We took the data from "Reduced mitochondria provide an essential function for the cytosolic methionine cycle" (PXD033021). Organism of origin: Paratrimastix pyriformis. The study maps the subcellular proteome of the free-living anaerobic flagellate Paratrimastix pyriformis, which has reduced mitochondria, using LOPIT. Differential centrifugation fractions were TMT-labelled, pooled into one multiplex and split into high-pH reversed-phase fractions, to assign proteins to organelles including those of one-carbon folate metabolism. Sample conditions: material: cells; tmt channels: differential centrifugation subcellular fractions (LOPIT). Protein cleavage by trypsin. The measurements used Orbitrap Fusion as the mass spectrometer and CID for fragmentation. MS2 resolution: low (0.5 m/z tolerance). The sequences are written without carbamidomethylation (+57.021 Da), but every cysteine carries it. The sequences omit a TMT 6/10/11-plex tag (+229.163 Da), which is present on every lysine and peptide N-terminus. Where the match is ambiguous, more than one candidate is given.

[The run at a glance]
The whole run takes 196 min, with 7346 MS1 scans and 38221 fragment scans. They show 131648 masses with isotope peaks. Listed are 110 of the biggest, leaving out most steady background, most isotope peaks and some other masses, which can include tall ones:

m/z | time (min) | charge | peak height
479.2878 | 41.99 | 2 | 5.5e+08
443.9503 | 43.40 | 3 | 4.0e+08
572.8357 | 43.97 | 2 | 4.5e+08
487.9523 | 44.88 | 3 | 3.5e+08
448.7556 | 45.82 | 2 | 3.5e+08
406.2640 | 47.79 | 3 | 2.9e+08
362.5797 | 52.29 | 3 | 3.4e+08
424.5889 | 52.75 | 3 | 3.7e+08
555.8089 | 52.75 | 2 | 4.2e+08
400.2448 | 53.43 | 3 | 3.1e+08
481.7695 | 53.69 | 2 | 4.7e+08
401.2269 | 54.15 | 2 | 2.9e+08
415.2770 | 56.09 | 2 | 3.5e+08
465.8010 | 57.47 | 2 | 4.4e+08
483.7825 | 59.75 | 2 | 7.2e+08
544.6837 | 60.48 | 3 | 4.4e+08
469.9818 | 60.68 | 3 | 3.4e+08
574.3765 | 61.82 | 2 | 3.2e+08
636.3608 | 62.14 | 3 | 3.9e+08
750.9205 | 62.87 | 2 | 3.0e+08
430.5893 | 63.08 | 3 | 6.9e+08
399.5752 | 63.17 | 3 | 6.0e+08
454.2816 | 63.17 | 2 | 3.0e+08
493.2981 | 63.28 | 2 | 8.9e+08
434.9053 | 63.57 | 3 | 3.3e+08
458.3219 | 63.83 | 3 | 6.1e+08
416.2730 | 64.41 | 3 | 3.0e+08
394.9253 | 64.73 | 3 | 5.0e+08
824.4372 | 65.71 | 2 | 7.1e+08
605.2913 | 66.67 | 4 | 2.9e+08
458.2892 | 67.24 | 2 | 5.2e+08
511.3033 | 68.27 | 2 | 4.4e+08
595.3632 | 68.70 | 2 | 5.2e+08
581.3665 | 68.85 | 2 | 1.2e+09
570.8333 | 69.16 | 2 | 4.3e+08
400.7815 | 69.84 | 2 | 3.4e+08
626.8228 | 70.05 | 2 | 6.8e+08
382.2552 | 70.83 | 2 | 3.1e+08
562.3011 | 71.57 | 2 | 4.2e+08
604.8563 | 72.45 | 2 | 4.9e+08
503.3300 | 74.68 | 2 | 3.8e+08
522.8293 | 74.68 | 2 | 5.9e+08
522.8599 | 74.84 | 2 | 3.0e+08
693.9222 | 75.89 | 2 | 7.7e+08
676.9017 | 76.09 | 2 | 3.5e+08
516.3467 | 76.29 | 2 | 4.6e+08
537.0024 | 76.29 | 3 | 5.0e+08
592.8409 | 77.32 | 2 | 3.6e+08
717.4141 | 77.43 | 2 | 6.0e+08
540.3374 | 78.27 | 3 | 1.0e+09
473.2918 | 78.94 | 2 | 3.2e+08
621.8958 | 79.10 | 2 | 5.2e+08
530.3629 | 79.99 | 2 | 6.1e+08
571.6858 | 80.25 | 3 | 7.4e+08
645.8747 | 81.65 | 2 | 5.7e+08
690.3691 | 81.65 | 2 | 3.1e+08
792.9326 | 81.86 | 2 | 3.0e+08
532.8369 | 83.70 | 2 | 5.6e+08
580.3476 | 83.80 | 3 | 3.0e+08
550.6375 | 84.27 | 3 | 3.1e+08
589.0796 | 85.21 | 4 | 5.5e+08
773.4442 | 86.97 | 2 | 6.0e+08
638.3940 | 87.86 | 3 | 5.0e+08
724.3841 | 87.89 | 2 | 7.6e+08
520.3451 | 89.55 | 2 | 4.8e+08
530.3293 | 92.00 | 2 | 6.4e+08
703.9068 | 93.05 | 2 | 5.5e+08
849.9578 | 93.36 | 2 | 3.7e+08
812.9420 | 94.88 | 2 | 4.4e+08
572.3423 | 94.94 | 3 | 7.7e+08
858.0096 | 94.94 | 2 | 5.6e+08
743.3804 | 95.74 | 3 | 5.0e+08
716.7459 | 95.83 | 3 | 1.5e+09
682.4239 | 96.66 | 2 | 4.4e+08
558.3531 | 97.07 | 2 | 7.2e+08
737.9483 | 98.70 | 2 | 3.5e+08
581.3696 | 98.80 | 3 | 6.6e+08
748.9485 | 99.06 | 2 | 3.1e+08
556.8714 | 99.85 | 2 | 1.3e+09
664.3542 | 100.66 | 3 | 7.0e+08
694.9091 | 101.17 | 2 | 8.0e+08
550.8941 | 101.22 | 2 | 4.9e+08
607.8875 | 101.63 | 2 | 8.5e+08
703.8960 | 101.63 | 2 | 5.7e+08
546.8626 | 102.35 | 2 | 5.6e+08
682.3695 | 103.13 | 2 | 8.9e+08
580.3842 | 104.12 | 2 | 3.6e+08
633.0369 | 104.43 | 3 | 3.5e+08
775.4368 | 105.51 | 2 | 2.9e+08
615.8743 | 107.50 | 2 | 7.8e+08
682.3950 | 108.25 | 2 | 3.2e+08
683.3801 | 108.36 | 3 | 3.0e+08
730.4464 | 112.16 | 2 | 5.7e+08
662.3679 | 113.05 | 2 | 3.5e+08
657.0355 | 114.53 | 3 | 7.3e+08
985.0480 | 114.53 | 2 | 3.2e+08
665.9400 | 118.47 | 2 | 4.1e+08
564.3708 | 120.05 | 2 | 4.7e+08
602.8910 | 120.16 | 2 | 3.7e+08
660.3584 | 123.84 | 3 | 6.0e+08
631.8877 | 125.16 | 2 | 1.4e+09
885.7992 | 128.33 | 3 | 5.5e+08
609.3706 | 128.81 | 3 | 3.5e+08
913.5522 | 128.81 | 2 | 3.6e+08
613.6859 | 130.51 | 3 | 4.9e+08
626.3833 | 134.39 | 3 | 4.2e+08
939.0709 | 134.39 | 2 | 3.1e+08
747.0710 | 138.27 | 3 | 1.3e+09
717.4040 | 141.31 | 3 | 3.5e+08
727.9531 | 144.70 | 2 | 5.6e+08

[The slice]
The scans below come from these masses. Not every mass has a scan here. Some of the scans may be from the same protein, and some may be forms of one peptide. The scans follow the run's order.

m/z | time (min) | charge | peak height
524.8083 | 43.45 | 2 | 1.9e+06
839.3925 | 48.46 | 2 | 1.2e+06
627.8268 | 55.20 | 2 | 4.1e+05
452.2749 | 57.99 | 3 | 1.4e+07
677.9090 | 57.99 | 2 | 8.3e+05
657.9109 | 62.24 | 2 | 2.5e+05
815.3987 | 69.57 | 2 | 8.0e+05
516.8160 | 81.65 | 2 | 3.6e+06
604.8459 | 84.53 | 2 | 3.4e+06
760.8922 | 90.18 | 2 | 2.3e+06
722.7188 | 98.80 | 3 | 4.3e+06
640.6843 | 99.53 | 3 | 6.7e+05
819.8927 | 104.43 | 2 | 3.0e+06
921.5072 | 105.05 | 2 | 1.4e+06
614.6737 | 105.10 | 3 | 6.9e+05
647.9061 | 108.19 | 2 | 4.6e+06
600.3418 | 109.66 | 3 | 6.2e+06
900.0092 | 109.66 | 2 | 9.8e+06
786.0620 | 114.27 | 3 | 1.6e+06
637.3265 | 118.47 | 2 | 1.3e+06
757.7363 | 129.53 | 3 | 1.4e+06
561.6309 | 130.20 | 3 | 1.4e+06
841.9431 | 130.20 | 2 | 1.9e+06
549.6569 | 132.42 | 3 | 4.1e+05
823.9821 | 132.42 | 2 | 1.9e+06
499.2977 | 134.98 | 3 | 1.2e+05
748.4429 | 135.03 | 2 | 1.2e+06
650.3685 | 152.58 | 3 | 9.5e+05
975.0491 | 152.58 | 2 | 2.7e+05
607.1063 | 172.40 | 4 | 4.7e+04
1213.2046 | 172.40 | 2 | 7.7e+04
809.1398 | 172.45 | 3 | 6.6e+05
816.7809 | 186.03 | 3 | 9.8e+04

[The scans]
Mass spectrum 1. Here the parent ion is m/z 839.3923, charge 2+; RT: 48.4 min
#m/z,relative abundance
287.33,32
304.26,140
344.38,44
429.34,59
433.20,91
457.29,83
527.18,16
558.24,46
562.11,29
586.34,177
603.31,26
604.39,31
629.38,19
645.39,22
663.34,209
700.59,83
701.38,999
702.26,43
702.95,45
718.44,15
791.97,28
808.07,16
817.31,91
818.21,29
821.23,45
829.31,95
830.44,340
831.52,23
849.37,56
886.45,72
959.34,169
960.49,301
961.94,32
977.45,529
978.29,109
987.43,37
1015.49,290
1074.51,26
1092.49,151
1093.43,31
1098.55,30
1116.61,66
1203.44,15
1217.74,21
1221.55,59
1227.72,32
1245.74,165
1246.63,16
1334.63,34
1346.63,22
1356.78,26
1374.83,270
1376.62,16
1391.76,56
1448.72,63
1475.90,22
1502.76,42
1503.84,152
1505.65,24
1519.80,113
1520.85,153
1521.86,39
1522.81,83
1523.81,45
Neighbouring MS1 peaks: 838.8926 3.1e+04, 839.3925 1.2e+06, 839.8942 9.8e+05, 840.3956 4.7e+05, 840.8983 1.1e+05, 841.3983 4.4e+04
Rank 1: GGLEDQGETEEER (very high)
From: Dedicator of cytokinesis protein 7 (PAPYR_8543, A0ABQ8UAH6)
Ions assigned: 287.33 b1, 304.26 y2, 344.38 b2, 429.34 a3, 433.20 y3, 457.29 b3, 586.34 b4, 645.39 y5-H2O, 663.34 y5, 701.38 b5, 702.26 b5+i, 829.31 b6, 830.44 precursor-H2O²⁺, 849.37 y7, 886.45 b7, 959.34 y8-H2O, 960.49 y8-NH3, 977.45 y8, 978.29 y8+i, 987.43 a8, 1015.49 b8, 1074.51 y9-H2O, 1092.49 y9, 1093.43 y9+i, 1098.55 b9-H2O, 1116.61 b9, 1203.44 y10-H2O, 1221.55 y10, 1227.72 b10-H2O, 1245.74 b10, 1246.63 b10+i, 1334.63 y11, 1346.63 a11, 1356.78 b11-H2O, 1374.83 b11, 1391.76 y12, 1503.84 b12

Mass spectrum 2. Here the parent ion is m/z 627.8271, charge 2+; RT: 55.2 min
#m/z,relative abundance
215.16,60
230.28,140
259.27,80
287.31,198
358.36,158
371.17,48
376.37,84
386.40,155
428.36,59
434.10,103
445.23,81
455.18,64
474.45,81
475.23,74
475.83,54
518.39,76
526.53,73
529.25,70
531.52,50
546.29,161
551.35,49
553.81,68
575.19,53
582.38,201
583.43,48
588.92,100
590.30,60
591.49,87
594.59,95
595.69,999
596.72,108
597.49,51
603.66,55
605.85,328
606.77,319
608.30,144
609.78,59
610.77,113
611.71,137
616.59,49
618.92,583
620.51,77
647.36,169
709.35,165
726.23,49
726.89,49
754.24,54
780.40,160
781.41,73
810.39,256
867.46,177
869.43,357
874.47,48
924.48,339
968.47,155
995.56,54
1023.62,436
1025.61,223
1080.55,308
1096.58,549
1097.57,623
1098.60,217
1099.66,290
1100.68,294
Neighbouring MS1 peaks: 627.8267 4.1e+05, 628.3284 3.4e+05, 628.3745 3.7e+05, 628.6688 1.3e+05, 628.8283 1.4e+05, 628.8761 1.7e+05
Rank 1: GVCTYGGVGR (very high)
From: Transmembrane amino acid transporter (PAPYR_1232, A0ABQ8UWD5)
Ions assigned: 215.16 y2-NH3, 259.27 a1, 287.31 b1, 358.36 a2, 371.17 y4-NH3, 386.40 b2, 445.23 y5, 518.39 a3, 529.25 b3-NH3, 546.29 b3, 590.30 y6-H2O, 608.30 y6, 618.92 precursor-H2O²⁺, 647.36 b4, 709.35 y7, 810.39 b5, 867.46 b6, 869.43 y8, 924.48 b7, 968.47 y9, 995.56 a8, 1023.62 b8, 1080.55 b9

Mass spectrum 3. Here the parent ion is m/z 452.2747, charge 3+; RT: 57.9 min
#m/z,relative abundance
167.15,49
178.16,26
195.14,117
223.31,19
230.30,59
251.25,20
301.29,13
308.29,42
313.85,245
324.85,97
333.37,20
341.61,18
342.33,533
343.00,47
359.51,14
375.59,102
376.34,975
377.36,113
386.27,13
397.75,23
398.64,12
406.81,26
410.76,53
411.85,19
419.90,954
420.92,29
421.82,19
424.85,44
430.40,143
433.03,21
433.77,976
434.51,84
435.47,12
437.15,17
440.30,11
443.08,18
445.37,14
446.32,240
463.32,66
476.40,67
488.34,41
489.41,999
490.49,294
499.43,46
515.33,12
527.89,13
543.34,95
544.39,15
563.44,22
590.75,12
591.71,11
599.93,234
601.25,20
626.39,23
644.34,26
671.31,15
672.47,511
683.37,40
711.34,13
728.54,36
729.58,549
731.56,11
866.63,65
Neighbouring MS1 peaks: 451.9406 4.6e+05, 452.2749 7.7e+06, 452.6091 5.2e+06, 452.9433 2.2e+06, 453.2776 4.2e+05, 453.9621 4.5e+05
Rank 1: AEIEGHIK (very high)
From: 4-hydroxyphenylacetate decarboxylase-activating enzyme fusion protein (PAPYR_2001, A0ABQ8UUK9)
Ions assigned: 313.85 y3²⁺, 342.33 y4²⁺, 376.34 y1, 377.36 y1+i, 406.81 y5²⁺, 424.85 b6-H2O²⁺, 430.40 b2, 433.77 b6²⁺, 446.32 precursor-H2O³⁺, 463.32 y6²⁺, 489.41 y2, 543.34 b3, 544.39 b3+i, 626.39 y3, 672.47 b4, 683.37 y4, 729.58 b5, 866.63 b6

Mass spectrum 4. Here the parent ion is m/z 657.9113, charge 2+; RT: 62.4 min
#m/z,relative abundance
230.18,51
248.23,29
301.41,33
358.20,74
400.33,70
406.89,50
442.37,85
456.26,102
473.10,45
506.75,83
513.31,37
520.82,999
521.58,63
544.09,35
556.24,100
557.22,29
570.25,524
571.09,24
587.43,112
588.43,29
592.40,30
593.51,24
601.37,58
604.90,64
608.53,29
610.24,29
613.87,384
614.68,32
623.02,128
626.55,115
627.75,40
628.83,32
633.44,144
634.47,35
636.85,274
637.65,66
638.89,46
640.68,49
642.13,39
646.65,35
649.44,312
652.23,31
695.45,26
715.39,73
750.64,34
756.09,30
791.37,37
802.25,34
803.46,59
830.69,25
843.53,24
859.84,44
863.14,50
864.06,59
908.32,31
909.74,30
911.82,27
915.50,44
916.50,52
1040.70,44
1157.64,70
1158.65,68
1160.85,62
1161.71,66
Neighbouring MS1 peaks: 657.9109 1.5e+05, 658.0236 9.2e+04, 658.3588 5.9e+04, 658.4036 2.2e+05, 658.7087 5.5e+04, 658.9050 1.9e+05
Rank 1: AVISQGGPK (low); else AGKSIPQR (very low)
From: Uncharacterized protein (PAPYR_939, A0ABQ8UT62), if the peptide is right
Ions assigned (best match): 301.41 b1, 400.33 b2, 456.26 y2-NH3, 587.43 y4, 588.43 y4+i, 715.39 y5, 915.50 y7

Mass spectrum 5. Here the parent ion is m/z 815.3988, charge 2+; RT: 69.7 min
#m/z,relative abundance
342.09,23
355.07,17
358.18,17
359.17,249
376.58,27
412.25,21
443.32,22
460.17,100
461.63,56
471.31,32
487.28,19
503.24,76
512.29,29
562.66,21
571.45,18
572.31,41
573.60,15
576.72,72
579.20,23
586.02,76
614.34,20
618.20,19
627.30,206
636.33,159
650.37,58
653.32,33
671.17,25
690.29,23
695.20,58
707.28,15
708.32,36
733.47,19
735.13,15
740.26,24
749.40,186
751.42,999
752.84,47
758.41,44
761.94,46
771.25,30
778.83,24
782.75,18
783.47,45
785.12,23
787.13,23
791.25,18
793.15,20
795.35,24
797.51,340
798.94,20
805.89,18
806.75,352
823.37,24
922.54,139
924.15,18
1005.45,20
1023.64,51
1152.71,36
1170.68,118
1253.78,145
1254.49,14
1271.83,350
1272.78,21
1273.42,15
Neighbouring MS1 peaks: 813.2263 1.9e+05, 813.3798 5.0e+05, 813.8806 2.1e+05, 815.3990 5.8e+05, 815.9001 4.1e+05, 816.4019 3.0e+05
Rank 1: ACPHGAVTFTPEN (very high)
From: 4-hydroxyphenylacetate decarboxylase-activating enzyme fusion protein (PAPYR_2001, A0ABQ8UUK9)
Ions assigned: 359.17 y3, 460.17 y4, 636.33 b10²⁺, 690.29 y6-H2O, 708.32 y6, 749.40 b12²⁺, 806.75 precursor-H2O²⁺, 823.37 b6, 922.54 b7, 1005.45 b8-H2O, 1023.64 b8, 1170.68 b9, 1253.78 b10-H2O, 1271.83 b10, 1272.78 b10+i

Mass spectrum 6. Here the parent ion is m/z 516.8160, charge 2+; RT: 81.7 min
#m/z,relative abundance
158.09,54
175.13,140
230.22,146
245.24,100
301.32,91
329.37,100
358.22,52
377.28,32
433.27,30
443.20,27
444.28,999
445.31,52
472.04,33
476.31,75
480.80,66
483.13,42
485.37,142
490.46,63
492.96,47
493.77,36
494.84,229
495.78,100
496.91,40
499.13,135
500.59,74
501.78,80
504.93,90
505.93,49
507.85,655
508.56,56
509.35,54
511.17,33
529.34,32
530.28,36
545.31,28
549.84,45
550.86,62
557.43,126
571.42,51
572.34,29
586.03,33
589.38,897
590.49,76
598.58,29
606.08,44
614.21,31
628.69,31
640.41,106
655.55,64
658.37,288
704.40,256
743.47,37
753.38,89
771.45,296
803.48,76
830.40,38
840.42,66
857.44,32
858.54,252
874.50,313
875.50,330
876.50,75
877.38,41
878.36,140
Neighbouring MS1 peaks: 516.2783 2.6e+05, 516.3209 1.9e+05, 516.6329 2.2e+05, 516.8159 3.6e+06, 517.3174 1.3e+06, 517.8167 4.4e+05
Rank 1: VDITLSR (very high)
From: Oxidoreductase (PAPYR_3348, A0ABQ8URJ6)
Ions assigned: 158.09 y1-NH3, 175.13 y1, 301.32 a1, 329.37 b1, 358.22 y3-NH3, 444.28 b2, 445.31 b2+i, 476.31 y4, 507.85 precursor-H2O²⁺, 529.34 a3, 557.43 b3, 571.42 y5-H2O, 589.38 y5, 590.49 y5+i, 640.41 b4-H2O, 658.37 b4, 704.40 y6, 743.47 a5, 771.45 b5, 840.42 b6-H2O, 858.54 b6

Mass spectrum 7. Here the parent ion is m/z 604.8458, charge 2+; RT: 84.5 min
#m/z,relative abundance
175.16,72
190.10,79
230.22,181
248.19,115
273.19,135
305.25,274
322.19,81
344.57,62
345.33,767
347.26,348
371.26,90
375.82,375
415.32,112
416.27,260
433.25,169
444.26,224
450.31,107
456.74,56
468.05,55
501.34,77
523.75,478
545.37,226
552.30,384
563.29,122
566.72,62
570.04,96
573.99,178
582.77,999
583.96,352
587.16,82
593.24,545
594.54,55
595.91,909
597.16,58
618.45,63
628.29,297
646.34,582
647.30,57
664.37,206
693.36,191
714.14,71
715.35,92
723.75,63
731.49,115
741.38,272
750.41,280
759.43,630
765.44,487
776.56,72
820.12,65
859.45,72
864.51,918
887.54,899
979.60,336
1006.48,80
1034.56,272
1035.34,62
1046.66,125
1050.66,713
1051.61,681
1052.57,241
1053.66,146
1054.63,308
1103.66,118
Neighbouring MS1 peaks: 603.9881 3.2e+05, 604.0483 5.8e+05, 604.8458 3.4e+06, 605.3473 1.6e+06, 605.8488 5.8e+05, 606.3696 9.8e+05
Rank 1: DVTTIQFR (very high)
From: Oxidoreductase (PAPYR_3348, A0ABQ8URJ6)
Ions assigned: 175.16 y1, 305.25 y2-NH3, 322.19 y2, 345.33 b1, 416.27 a2, 444.26 b2, 450.31 y3, 545.37 b3, 563.29 y4, 595.91 precursor-H2O²⁺, 618.45 a4, 628.29 b4-H2O, 646.34 b4, 664.37 y5, 731.49 a5, 741.38 b5-H2O, 759.43 b5, 765.44 y6, 859.45 a6, 864.51 y7, 887.54 b6, 1034.56 b7

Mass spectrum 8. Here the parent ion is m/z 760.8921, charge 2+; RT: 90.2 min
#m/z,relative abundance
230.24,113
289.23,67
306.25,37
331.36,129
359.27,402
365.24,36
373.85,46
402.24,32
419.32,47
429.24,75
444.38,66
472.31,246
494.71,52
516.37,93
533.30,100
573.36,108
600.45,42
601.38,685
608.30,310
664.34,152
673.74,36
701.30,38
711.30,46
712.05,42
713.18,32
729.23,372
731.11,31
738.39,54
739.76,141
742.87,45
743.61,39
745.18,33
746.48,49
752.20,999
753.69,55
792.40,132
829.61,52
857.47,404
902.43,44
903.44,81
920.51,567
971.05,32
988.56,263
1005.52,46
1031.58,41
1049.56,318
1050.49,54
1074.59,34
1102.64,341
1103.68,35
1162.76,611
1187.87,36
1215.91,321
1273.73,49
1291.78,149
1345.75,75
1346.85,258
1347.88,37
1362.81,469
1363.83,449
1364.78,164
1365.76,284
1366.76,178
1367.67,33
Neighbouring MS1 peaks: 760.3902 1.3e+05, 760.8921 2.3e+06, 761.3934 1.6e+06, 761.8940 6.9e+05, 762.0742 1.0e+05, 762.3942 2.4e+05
Rank 1: ELEQQMNLMR (very high)
From: Dedicator of cytokinesis protein 7 (PAPYR_8543, A0ABQ8UAH6)
Ions assigned: 289.23 y2-NH3, 306.25 y2, 331.36 a1, 359.27 b1, 402.24 y3-NH3, 419.32 y3, 444.38 a2, 472.31 b2, 516.37 y4-NH3 or y8-H2O²⁺, 533.30 y4, 573.36 a3, 601.38 b3, 664.34 y5, 711.30 b4-H2O, 752.20 precursor-H2O²⁺, 792.40 y6, 829.61 a5, 857.47 b5, 903.44 y7-NH3, 920.51 y7, 988.56 b6, 1031.58 y8-H2O, 1049.56 y8, 1050.49 y8+i, 1074.59 a7, 1102.64 b7, 1103.68 b7+i, 1162.76 y9, 1346.85 b9, 1347.88 b9+i

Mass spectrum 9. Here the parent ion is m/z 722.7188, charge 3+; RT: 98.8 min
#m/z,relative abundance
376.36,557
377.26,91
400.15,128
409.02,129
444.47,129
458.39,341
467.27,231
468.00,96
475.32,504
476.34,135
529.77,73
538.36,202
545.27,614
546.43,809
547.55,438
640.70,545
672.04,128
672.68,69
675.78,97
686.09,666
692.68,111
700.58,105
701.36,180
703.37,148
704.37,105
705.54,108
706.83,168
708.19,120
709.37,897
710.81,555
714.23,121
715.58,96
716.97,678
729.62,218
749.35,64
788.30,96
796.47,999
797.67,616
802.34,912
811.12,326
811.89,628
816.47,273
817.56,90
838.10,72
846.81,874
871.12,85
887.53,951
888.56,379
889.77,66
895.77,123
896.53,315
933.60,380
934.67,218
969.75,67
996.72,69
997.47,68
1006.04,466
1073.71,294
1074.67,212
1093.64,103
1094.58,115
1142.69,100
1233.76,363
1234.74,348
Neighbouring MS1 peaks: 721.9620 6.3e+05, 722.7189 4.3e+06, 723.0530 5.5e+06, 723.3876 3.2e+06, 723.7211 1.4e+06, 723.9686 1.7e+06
Rank 1: SIDGTLAWCHSYAVK (very high)
From: 4-hydroxyphenylacetate decarboxylase-activating enzyme fusion protein (PAPYR_2001, A0ABQ8UUK9)
Ions assigned: 376.36 y1, 377.26 y1+i, 444.47 b7²⁺, 467.27 y6²⁺, 475.32 y2, 476.34 y2+i, 538.36 y7-H2O²⁺, 545.27 b3, 546.43 y3, 640.70 y8²⁺, 675.78 y9²⁺, 686.09 b10²⁺, 703.37 b5, 709.37 y4, 716.97 precursor-H2O³⁺, 729.62 b11²⁺, 796.47 y5, 797.67 y5+i, 811.12 b12²⁺, 811.89 y12²⁺, 816.47 b6, 817.56 b6+i, 846.81 b13²⁺, 887.53 b7, 888.56 b7+i, 895.77 b14²⁺, 933.60 y6, 934.67 y6+i, 1073.71 b8, 1074.67 b8+i, 1093.64 y7, 1233.76 b9, 1234.74 b9+i

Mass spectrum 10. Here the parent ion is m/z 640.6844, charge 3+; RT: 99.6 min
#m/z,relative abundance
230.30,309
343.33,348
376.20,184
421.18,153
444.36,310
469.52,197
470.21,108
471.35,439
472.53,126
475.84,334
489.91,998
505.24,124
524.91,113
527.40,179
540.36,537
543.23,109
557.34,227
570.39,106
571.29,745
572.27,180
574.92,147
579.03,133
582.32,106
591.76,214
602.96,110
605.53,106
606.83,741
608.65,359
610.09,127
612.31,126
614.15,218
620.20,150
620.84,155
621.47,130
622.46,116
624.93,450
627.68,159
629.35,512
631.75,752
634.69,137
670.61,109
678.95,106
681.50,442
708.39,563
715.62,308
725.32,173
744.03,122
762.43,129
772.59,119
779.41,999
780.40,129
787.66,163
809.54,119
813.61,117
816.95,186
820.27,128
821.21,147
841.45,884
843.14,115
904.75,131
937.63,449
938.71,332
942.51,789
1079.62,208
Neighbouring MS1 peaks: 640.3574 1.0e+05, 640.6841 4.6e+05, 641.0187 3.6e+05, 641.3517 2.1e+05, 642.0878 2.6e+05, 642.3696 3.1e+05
Rank 1: GAIPLCHYASGYILR (very high)
From: 4-hydroxyphenylacetate decarboxylase-activating enzyme fusion protein (PAPYR_2001, A0ABQ8UUK9)
Ions assigned: 471.35 b3, 472.53 b3+i, 489.91 b7²⁺, 540.36 y9²⁺, 571.29 b8²⁺, 606.83 b9²⁺, 620.20 y10²⁺, 621.47 y5, 634.69 precursor-H2O³⁺, 678.95 b11²⁺, 681.50 b5, 708.39 y6, 725.32 y12²⁺, 762.43 y7-NH3, 779.41 y7, 780.40 y7+i, 816.95 b13²⁺, 841.45 b6, 942.51 y8, 1079.62 y9

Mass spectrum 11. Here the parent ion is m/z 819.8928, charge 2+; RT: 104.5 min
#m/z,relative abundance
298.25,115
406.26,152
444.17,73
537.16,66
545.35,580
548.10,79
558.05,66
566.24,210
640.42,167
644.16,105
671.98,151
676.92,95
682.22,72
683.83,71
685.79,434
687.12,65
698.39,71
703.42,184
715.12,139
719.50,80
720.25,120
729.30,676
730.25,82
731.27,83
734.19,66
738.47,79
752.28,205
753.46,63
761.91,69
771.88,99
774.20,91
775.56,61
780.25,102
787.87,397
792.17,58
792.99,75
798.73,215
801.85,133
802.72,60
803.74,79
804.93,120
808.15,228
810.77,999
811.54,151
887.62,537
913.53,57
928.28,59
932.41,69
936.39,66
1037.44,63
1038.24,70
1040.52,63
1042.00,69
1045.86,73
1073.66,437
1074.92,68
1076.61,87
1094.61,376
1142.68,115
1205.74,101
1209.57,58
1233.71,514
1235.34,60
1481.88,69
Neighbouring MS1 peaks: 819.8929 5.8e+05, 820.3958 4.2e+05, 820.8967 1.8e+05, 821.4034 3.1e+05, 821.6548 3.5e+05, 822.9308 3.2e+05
Compared with scan 9, this peptide measures about 527.36 Da lighter. The peaks in common include that scan's b3, b5, b7, b8, b9, b10²⁺ and b11²⁺. Shifted by that mass: scan 9's y6 to 406.26 (y3 here), y7 to 566.24 (y4 here).
Rank 1: SIDGTLAWCHSY (very high)
From: 4-hydroxyphenylacetate decarboxylase-activating enzyme fusion protein (PAPYR_2001, A0ABQ8UUK9)
Ions assigned: 406.26 y3, 545.35 b3, 566.24 y4, 685.79 b10²⁺, 703.42 b5, 729.30 b11²⁺, 752.28 y5, 753.46 y5+i, 810.77 precursor-H2O²⁺, 887.62 b7, 936.39 y7, 1037.44 y8, 1073.66 b8, 1076.61 y9-H2O, 1094.61 y9, 1209.57 y10, 1233.71 b9

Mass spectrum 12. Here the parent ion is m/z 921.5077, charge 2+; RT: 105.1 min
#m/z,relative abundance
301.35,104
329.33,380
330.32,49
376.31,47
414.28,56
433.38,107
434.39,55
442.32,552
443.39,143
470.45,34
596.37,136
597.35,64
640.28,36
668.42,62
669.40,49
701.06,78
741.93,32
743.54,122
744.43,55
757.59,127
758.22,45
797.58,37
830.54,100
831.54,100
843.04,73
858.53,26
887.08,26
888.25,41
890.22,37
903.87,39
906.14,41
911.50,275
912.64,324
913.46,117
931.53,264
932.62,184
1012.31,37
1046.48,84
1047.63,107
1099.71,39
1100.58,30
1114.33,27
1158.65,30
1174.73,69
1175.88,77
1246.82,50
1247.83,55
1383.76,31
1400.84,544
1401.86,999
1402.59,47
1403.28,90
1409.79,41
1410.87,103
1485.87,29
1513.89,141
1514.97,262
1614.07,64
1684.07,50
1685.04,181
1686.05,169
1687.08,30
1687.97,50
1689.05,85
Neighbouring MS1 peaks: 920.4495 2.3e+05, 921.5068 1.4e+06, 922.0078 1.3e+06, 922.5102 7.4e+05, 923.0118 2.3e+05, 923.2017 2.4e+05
Rank 1: VLPEQDTSFYGK (very high)
From: Uncharacterized protein (PAPYR_939, A0ABQ8UT62)
Ions assigned: 301.35 a1, 329.33 b1, 376.31 y1, 414.28 a2, 433.38 y2, 442.32 b2, 443.39 b2+i, 596.37 y3, 597.35 y3+i, 668.42 b4, 701.06 y10²⁺, 743.54 y4, 744.43 y4+i, 757.59 y11²⁺, 830.54 y5, 911.50 b6, 912.64 precursor-H2O²⁺, 931.53 y6, 932.62 y6+i, 1046.48 y7, 1099.71 b8, 1100.58 b8+i, 1174.73 y8, 1246.82 b9, 1383.76 y10-NH3, 1400.84 y10, 1409.79 b10, 1513.89 y11

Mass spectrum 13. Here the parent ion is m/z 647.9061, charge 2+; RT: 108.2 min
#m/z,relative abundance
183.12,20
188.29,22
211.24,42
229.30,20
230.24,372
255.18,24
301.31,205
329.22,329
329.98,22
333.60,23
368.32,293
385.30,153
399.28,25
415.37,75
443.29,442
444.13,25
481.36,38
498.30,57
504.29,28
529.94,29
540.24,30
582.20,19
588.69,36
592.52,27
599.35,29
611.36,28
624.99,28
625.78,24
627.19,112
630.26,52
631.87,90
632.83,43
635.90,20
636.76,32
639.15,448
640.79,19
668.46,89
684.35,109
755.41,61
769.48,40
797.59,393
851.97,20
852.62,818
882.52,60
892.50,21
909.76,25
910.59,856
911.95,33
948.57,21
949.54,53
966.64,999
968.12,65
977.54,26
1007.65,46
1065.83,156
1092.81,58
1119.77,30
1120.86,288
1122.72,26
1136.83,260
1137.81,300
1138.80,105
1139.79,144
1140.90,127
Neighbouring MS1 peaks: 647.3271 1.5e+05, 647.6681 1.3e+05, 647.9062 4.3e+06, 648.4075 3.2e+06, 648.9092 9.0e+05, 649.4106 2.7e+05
Rank 1: VNPSGLLPIR (very high)
From: Dedicator of cytokinesis protein 7 (PAPYR_8543, A0ABQ8UAH6)
Ions assigned: 301.31 a1, 329.22 b1, 368.32 y3-NH3, 385.30 y3, 415.37 a2, 443.29 b2, 444.13 b2+i, 481.36 y4-NH3, 498.30 y4, 540.24 b3, 599.35 a4, 611.36 y5, 627.19 b4, 639.15 precursor-H2O²⁺, 668.46 y6, 684.35 b5, 755.41 y7, 769.48 a6, 797.59 b6, 852.62 y8, 892.50 b7-H2O, 910.59 b7, 948.57 y9-H2O, 949.54 y9-NH3, 966.64 y9, 1007.65 b8, 1092.81 a9, 1120.86 b9

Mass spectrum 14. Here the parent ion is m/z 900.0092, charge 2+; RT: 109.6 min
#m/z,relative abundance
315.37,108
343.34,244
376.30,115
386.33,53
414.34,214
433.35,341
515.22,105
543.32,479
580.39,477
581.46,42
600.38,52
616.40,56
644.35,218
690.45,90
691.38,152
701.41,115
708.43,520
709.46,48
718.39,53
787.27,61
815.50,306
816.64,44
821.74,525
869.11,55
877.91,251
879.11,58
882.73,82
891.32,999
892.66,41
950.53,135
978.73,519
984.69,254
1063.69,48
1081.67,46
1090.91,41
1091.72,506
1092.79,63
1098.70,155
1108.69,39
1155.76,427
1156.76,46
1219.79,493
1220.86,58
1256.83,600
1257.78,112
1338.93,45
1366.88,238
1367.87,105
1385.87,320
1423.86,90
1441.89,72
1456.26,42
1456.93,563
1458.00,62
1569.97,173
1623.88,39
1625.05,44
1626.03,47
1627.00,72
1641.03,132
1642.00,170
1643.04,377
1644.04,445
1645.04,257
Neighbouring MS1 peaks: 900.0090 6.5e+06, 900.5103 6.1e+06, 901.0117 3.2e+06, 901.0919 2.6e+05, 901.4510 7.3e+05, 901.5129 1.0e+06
Rank 1: LAETGNYIQFGK (very high)
From: 4-hydroxyphenylacetate decarboxylase-activating enzyme fusion protein (PAPYR_2001, A0ABQ8UUK9)
Ions assigned: 315.37 a1, 343.34 b1, 376.30 y1, 386.33 a2, 414.34 b2, 433.35 y2, 515.22 a3, 543.32 b3, 580.39 y3, 581.46 y3+i, 616.40 a4, 644.35 b4, 690.45 y4-H2O, 691.38 y4-NH3, 701.41 b5, 708.43 y4, 709.46 y4+i, 815.50 b6, 816.64 b6+i, 821.74 y5, 891.32 precursor-H2O²⁺, 950.53 a7, 978.73 b7, 984.69 y6, 1063.69 a8, 1081.67 y7-NH3, 1091.72 b8, 1092.79 b8+i, 1098.70 y7, 1155.76 y8, 1156.76 y8+i, 1219.79 b9, 1220.86 b9+i, 1256.83 y9, 1257.78 y9+i, 1338.93 a10, 1366.88 b10, 1367.87 b10+i, 1385.87 y10, 1423.86 b11, 1456.93 y11, 1458.00 y11+i

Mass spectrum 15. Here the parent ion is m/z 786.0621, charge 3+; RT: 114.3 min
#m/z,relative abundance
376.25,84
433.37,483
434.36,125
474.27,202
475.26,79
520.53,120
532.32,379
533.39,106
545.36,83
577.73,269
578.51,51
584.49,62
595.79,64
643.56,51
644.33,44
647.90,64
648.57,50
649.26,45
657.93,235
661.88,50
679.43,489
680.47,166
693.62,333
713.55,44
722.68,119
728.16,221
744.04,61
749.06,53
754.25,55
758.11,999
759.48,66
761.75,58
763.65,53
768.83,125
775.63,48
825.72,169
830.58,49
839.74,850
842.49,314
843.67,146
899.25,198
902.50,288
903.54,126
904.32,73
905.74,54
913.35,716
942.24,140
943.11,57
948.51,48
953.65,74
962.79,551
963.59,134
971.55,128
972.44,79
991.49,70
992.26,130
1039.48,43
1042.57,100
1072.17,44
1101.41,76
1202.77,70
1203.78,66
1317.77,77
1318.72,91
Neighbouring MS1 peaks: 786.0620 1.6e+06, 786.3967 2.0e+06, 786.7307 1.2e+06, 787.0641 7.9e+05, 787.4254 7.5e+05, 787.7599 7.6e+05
Rank 1: EDAPFLHDCAEYFVGK (very high)
From: 4-hydroxyphenylacetate decarboxylase-activating enzyme fusion protein (PAPYR_2001, A0ABQ8UUK9)
Ions assigned: 376.25 y1, 433.37 y2, 434.36 y2+i, 474.27 b2, 475.26 b2+i, 520.53 b7²⁺, 532.32 y3, 533.39 y3+i, 545.36 b3, 577.73 b8²⁺, 657.93 b9²⁺, 679.43 y4, 680.47 y4+i, 693.62 b10²⁺, 728.16 y10²⁺, 758.11 b11²⁺, 839.74 b12²⁺, 842.49 y5, 843.67 y5+i, 902.50 b6, 903.54 b6+i, 913.35 b13²⁺, 942.24 y14²⁺, 962.79 b14²⁺, 971.55 y6, 972.44 y6+i, 1039.48 b7, 1042.57 y7, 1317.77 y9

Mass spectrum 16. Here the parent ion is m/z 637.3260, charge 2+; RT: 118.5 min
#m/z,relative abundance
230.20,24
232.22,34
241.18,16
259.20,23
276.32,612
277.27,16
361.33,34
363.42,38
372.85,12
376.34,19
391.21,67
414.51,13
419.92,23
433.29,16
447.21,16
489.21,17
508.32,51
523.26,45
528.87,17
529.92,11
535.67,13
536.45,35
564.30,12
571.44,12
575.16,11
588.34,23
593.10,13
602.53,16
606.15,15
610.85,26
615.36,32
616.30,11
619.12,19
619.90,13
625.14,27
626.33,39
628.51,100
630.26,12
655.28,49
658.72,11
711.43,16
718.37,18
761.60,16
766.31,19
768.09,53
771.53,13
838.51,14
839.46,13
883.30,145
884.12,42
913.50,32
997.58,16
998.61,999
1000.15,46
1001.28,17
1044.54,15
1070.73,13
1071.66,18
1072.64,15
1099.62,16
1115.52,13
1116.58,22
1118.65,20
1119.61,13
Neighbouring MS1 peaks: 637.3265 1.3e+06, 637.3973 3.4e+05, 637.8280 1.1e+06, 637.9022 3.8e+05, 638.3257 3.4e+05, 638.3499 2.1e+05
Rank 1: MFFLDDTR (very high)
From: Dedicator of cytokinesis protein 7 (PAPYR_8543, A0ABQ8UAH6)
Ions assigned: 259.20 y2-NH3, 276.32 y2, 361.33 b1, 391.21 y3, 508.32 b2, 628.51 precursor-H2O²⁺, 655.28 b3, 883.30 b5, 884.12 b5+i, 913.50 y7, 998.61 b6

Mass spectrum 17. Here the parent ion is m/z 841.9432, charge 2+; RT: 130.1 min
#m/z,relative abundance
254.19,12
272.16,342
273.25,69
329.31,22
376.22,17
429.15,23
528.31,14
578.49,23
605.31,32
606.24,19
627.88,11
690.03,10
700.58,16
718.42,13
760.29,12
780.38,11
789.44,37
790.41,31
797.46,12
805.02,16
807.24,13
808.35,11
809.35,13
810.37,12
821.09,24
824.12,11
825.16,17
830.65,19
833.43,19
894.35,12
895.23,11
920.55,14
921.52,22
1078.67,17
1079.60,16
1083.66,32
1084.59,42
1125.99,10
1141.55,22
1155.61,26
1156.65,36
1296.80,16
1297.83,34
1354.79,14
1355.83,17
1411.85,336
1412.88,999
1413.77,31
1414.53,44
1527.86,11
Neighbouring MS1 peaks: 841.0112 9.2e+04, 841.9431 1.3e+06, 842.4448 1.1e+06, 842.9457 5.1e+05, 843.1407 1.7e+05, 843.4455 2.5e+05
Rank 1: VFELAMYGGVDPR (very high)
From: 4-hydroxyphenylacetate decarboxylase-activating enzyme fusion protein (PAPYR_2001, A0ABQ8UUK9)
Ions assigned: 272.16 y2, 329.31 b1, 605.31 b3, 789.44 b5, 1083.66 b7, 1411.85 b11

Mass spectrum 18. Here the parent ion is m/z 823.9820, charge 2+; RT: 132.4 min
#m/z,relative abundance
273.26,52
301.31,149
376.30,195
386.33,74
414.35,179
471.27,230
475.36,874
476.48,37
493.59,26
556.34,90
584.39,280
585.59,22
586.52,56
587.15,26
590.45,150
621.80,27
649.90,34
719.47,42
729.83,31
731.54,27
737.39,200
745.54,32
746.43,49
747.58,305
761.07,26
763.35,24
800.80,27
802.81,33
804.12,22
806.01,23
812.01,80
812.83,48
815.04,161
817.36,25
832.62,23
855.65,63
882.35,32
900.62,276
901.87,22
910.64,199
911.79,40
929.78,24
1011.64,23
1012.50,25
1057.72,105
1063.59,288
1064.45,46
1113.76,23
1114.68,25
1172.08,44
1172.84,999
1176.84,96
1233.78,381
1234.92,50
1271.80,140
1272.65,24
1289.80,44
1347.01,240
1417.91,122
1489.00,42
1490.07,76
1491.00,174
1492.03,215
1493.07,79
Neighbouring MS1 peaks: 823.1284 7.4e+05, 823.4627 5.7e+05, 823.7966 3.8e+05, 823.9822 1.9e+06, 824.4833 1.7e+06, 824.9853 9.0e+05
Rank 1: AIGLYYFDVK (very high)
From: 4-hydroxyphenylacetate decarboxylase-activating enzyme fusion protein (PAPYR_2001, A0ABQ8UUK9)
Ions assigned: 273.26 a1, 301.31 b1, 376.30 y1, 386.33 a2, 414.35 b2, 471.27 b3, 475.36 y2, 476.48 y2+i, 556.34 a4, 584.39 b4, 585.59 b4+i, 590.45 y3, 737.39 y4, 747.58 b5, 815.04 precursor-H2O²⁺, 900.62 y5, 910.64 b6, 911.79 b6+i, 1057.72 b7, 1063.59 y6, 1064.45 y6+i, 1172.84 b8, 1176.84 y7, 1233.78 y8, 1234.92 y8+i, 1271.80 b9, 1272.65 b9+i, 1347.01 y9

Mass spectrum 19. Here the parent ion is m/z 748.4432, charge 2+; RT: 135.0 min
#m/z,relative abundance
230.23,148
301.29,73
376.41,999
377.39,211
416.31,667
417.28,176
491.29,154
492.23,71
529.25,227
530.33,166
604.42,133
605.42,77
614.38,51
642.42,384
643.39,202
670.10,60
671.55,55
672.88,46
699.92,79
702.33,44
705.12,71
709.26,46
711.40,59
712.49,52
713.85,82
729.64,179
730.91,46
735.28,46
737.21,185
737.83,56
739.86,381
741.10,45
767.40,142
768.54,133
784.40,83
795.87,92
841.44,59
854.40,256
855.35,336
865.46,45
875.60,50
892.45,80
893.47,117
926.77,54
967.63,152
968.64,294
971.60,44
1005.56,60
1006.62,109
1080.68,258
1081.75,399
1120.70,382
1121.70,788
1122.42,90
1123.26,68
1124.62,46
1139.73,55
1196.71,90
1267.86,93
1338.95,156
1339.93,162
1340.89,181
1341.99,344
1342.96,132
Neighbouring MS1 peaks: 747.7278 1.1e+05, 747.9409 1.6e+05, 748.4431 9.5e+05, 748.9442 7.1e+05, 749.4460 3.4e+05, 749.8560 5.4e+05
Rank 1: ADLLSYLDK (very high)
From: GTP cyclohydrolase 1 type 2 (PAPYR_2829, A0ABQ8UP69)
Ions assigned: 301.29 b1, 376.41 y1, 377.39 y1+i, 416.31 b2, 417.28 b2+i, 491.29 y2, 529.25 b3, 604.42 y3, 614.38 a4, 642.42 b4, 643.39 b4+i, 711.40 b5-H2O, 729.64 b5, 739.86 precursor-H2O²⁺, 767.40 y4, 854.40 y5, 892.45 b6, 967.63 y6, 1005.56 b7, 1080.68 y7, 1120.70 b8

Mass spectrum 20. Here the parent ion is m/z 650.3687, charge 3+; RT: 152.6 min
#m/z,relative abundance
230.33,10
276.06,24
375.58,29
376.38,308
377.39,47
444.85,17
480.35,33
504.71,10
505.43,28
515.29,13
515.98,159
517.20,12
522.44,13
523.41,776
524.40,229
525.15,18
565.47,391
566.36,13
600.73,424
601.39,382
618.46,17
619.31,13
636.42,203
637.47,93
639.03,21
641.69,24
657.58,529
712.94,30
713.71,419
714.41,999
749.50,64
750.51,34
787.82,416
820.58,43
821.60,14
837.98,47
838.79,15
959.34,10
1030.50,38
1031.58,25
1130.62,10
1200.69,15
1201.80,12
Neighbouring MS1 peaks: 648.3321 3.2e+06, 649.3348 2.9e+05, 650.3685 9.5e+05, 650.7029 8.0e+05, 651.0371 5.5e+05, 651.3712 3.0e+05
Rank 1: NNWDEAAVALIFK (very high)
From: Dedicator of cytokinesis protein 7 (PAPYR_8543, A0ABQ8UAH6)
Ions assigned: 375.58 y4²⁺, 376.38 y1, 377.39 y1+i, 480.35 b6²⁺, 505.43 y2-H2O, 515.98 b7²⁺, 523.41 y2, 524.40 y2+i, 565.47 b8²⁺, 600.73 b9²⁺, 636.42 y3, 637.47 y3+i, 657.58 b10²⁺, 713.71 b11²⁺, 749.50 y4, 750.51 y4+i, 787.82 b12²⁺, 820.58 y5, 821.60 y5+i, 1030.50 b7, 1031.58 b7+i, 1200.69 b9, 1201.80 b9+i

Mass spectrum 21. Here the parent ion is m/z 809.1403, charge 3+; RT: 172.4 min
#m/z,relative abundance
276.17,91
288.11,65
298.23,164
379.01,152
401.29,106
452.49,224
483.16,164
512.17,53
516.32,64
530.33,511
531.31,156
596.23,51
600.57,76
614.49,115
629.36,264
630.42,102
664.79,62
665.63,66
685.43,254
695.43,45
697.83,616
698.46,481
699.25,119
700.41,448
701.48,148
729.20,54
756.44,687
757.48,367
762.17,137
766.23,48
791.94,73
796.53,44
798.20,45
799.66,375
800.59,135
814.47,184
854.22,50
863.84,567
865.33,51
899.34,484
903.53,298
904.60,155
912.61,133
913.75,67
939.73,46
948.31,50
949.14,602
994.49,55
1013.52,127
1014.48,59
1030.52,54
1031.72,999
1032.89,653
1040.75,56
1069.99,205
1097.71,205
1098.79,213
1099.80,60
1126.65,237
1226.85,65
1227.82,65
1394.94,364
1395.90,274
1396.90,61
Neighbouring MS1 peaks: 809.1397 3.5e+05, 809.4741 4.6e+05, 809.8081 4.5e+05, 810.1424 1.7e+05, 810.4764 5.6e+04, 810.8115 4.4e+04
Rank 1: ASLLAAFQPAEGQLVAVELLR (very high)
From: Oxidoreductase (PAPYR_3348, A0ABQ8URJ6)
Ions assigned: 288.11 y2, 401.29 y3, 452.49 b7²⁺, 516.32 b8²⁺, 530.33 y4, 531.31 y4+i, 600.57 b10²⁺, 614.49 b4, 629.36 y5, 630.42 y5+i, 664.79 b11²⁺, 685.43 b5, 697.83 y13²⁺, 700.41 y6, 701.48 y6+i, 756.44 b6, 762.17 y14²⁺, 799.66 y7, 800.59 y7+i, 863.84 b15²⁺, 899.34 b16²⁺, 903.53 b7, 904.60 b7+i, 912.61 y8, 913.75 y8+i, 939.73 b17-H2O²⁺, 1013.52 b18²⁺ or b8-H2O, 1031.72 b8, 1032.89 b8+i, 1040.75 y9, 1069.99 b19²⁺, 1097.71 y10, 1226.85 y11, 1394.94 y13, 1395.90 y13+i

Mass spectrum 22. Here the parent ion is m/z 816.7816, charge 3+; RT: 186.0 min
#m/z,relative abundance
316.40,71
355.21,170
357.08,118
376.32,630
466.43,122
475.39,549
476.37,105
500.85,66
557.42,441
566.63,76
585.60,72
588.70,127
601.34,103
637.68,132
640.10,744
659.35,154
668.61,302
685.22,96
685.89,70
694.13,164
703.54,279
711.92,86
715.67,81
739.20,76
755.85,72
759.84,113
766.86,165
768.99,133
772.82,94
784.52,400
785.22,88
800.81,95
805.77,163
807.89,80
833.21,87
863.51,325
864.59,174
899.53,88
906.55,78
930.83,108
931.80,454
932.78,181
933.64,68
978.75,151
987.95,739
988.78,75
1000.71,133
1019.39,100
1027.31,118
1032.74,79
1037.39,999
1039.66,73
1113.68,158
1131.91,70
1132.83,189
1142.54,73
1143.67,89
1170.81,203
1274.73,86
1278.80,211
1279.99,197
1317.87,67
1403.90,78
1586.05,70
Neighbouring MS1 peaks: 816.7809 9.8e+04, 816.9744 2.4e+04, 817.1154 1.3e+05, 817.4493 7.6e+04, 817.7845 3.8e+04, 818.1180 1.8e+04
Rank 1: VDQLFVSLFGSYCDIVK (very high)
From: 4-hydroxyphenylacetate decarboxylase-activating enzyme fusion protein (PAPYR_2001, A0ABQ8UUK9)
Ions assigned: 376.32 y1, 466.43 b6²⁺, 475.39 y2, 476.37 y2+i, 557.42 b8-H2O²⁺ or y7²⁺, 566.63 b8²⁺, 640.10 b9²⁺, 659.35 y9²⁺ or b10-H2O²⁺, 668.61 b10²⁺, 703.54 y4, 711.92 b11²⁺, 759.84 y11²⁺, 784.52 b12-H2O²⁺, 863.51 y5, 864.59 y5+i, 930.83 b14²⁺ or y14-NH3²⁺, 978.75 b15-H2O²⁺, 987.95 b15²⁺, 1000.71 b7-H2O, 1037.39 b16²⁺, 1113.68 y7, 1131.91 b8, 1170.81 y8, 1278.80 b9, 1279.99 b9+i, 1586.05 b12

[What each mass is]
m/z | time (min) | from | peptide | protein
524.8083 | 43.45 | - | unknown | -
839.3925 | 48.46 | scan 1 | GGLEDQGETEEER | Dedicator of cytokinesis protein 7 (A0ABQ8UAH6)
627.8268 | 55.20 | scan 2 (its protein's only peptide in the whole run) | GVCTYGGVGR | Transmembrane amino acid transporter (A0ABQ8UWD5) (rests on one peptide)
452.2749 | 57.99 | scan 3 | AEIEGHIK | 4-hydroxyphenylacetate decarboxylase-activating enzyme fusion protein (A0ABQ8UUK9)
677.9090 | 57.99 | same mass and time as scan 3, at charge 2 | AEIEGHIK | 4-hydroxyphenylacetate decarboxylase-activating enzyme fusion protein (A0ABQ8UUK9)
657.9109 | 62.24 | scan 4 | AVISQGGPK (uncertain) | Uncharacterized protein (A0ABQ8UT62), if the peptide is right
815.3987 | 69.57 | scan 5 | ACPHGAVTFTPEN | 4-hydroxyphenylacetate decarboxylase-activating enzyme fusion protein (A0ABQ8UUK9)
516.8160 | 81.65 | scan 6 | VDITLSR | Oxidoreductase (A0ABQ8URJ6)
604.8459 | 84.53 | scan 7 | DVTTIQFR | Oxidoreductase (A0ABQ8URJ6)
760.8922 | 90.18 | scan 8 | ELEQQMNLMR | Dedicator of cytokinesis protein 7 (A0ABQ8UAH6)
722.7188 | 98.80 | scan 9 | SIDGTLAWCHSYAVK | 4-hydroxyphenylacetate decarboxylase-activating enzyme fusion protein (A0ABQ8UUK9)
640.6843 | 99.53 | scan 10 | GAIPLCHYASGYILR | 4-hydroxyphenylacetate decarboxylase-activating enzyme fusion protein (A0ABQ8UUK9)
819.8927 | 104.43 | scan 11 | SIDGTLAWCHSY | 4-hydroxyphenylacetate decarboxylase-activating enzyme fusion protein (A0ABQ8UUK9)
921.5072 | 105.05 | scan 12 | VLPEQDTSFYGK | Uncharacterized protein (A0ABQ8UT62)
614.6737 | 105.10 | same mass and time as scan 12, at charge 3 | VLPEQDTSFYGK | Uncharacterized protein (A0ABQ8UT62)
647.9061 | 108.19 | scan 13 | VNPSGLLPIR | Dedicator of cytokinesis protein 7 (A0ABQ8UAH6)
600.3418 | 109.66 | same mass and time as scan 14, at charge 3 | LAETGNYIQFGK | 4-hydroxyphenylacetate decarboxylase-activating enzyme fusion protein (A0ABQ8UUK9)
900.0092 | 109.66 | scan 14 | LAETGNYIQFGK | 4-hydroxyphenylacetate decarboxylase-activating enzyme fusion protein (A0ABQ8UUK9)
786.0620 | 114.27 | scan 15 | EDAPFLHDCAEYFVGK | 4-hydroxyphenylacetate decarboxylase-activating enzyme fusion protein (A0ABQ8UUK9)
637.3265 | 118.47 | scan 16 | MFFLDDTR | Dedicator of cytokinesis protein 7 (A0ABQ8UAH6)
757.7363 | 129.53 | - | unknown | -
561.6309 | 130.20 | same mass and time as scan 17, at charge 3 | VFELAMYGGVDPR | 4-hydroxyphenylacetate decarboxylase-activating enzyme fusion protein (A0ABQ8UUK9)
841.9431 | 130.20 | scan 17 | VFELAMYGGVDPR | 4-hydroxyphenylacetate decarboxylase-activating enzyme fusion protein (A0ABQ8UUK9)
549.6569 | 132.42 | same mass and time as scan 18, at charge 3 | AIGLYYFDVK | 4-hydroxyphenylacetate decarboxylase-activating enzyme fusion protein (A0ABQ8UUK9)
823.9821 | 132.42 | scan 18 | AIGLYYFDVK | 4-hydroxyphenylacetate decarboxylase-activating enzyme fusion protein (A0ABQ8UUK9)
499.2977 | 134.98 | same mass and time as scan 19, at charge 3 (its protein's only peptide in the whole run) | ADLLSYLDK | GTP cyclohydrolase 1 type 2 (A0ABQ8UP69) (rests on one peptide)
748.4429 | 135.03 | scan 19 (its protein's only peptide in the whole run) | ADLLSYLDK | GTP cyclohydrolase 1 type 2 (A0ABQ8UP69) (rests on one peptide)
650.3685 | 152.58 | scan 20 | NNWDEAAVALIFK | Dedicator of cytokinesis protein 7 (A0ABQ8UAH6)
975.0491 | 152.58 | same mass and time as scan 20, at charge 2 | NNWDEAAVALIFK | Dedicator of cytokinesis protein 7 (A0ABQ8UAH6)
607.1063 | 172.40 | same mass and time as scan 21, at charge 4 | ASLLAAFQPAEGQLVAVELLR | Oxidoreductase (A0ABQ8URJ6)
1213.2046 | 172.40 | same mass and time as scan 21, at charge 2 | ASLLAAFQPAEGQLVAVELLR | Oxidoreductase (A0ABQ8URJ6)
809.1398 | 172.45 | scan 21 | ASLLAAFQPAEGQLVAVELLR | Oxidoreductase (A0ABQ8URJ6)
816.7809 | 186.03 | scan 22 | VDQLFVSLFGSYCDIVK | 4-hydroxyphenylacetate decarboxylase-activating enzyme fusion protein (A0ABQ8UUK9)

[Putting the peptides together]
- Scans 1, 8, 13, 16 and 20: 5 peptides of Dedicator of cytokinesis protein 7 (PAPYR_8543, A0ABQ8UAH6). These scans cover residues 135-144, 449-458, 564-571, 845-857 and 1330-1342 of its 1419 residues.
- Scans 3, 5, 9, 10, 11, 14, 15, 17, 18 and 22: 10 peptides of 4-hydroxyphenylacetate decarboxylase-activating enzyme fusion protein (PAPYR_2001, A0ABQ8UUK9). These scans cover residues 64-78, 106-117, 124-139, 197-204, 226-240, 475-487, 625-641, 900-912 and 1020-1029 of its 1169 residues.
- Scans 6, 7 and 21: 3 peptides of Oxidoreductase (PAPYR_3348, A0ABQ8URJ6). These scans cover residues 622-642, 710-717 and 745-751 of its 1042 residues.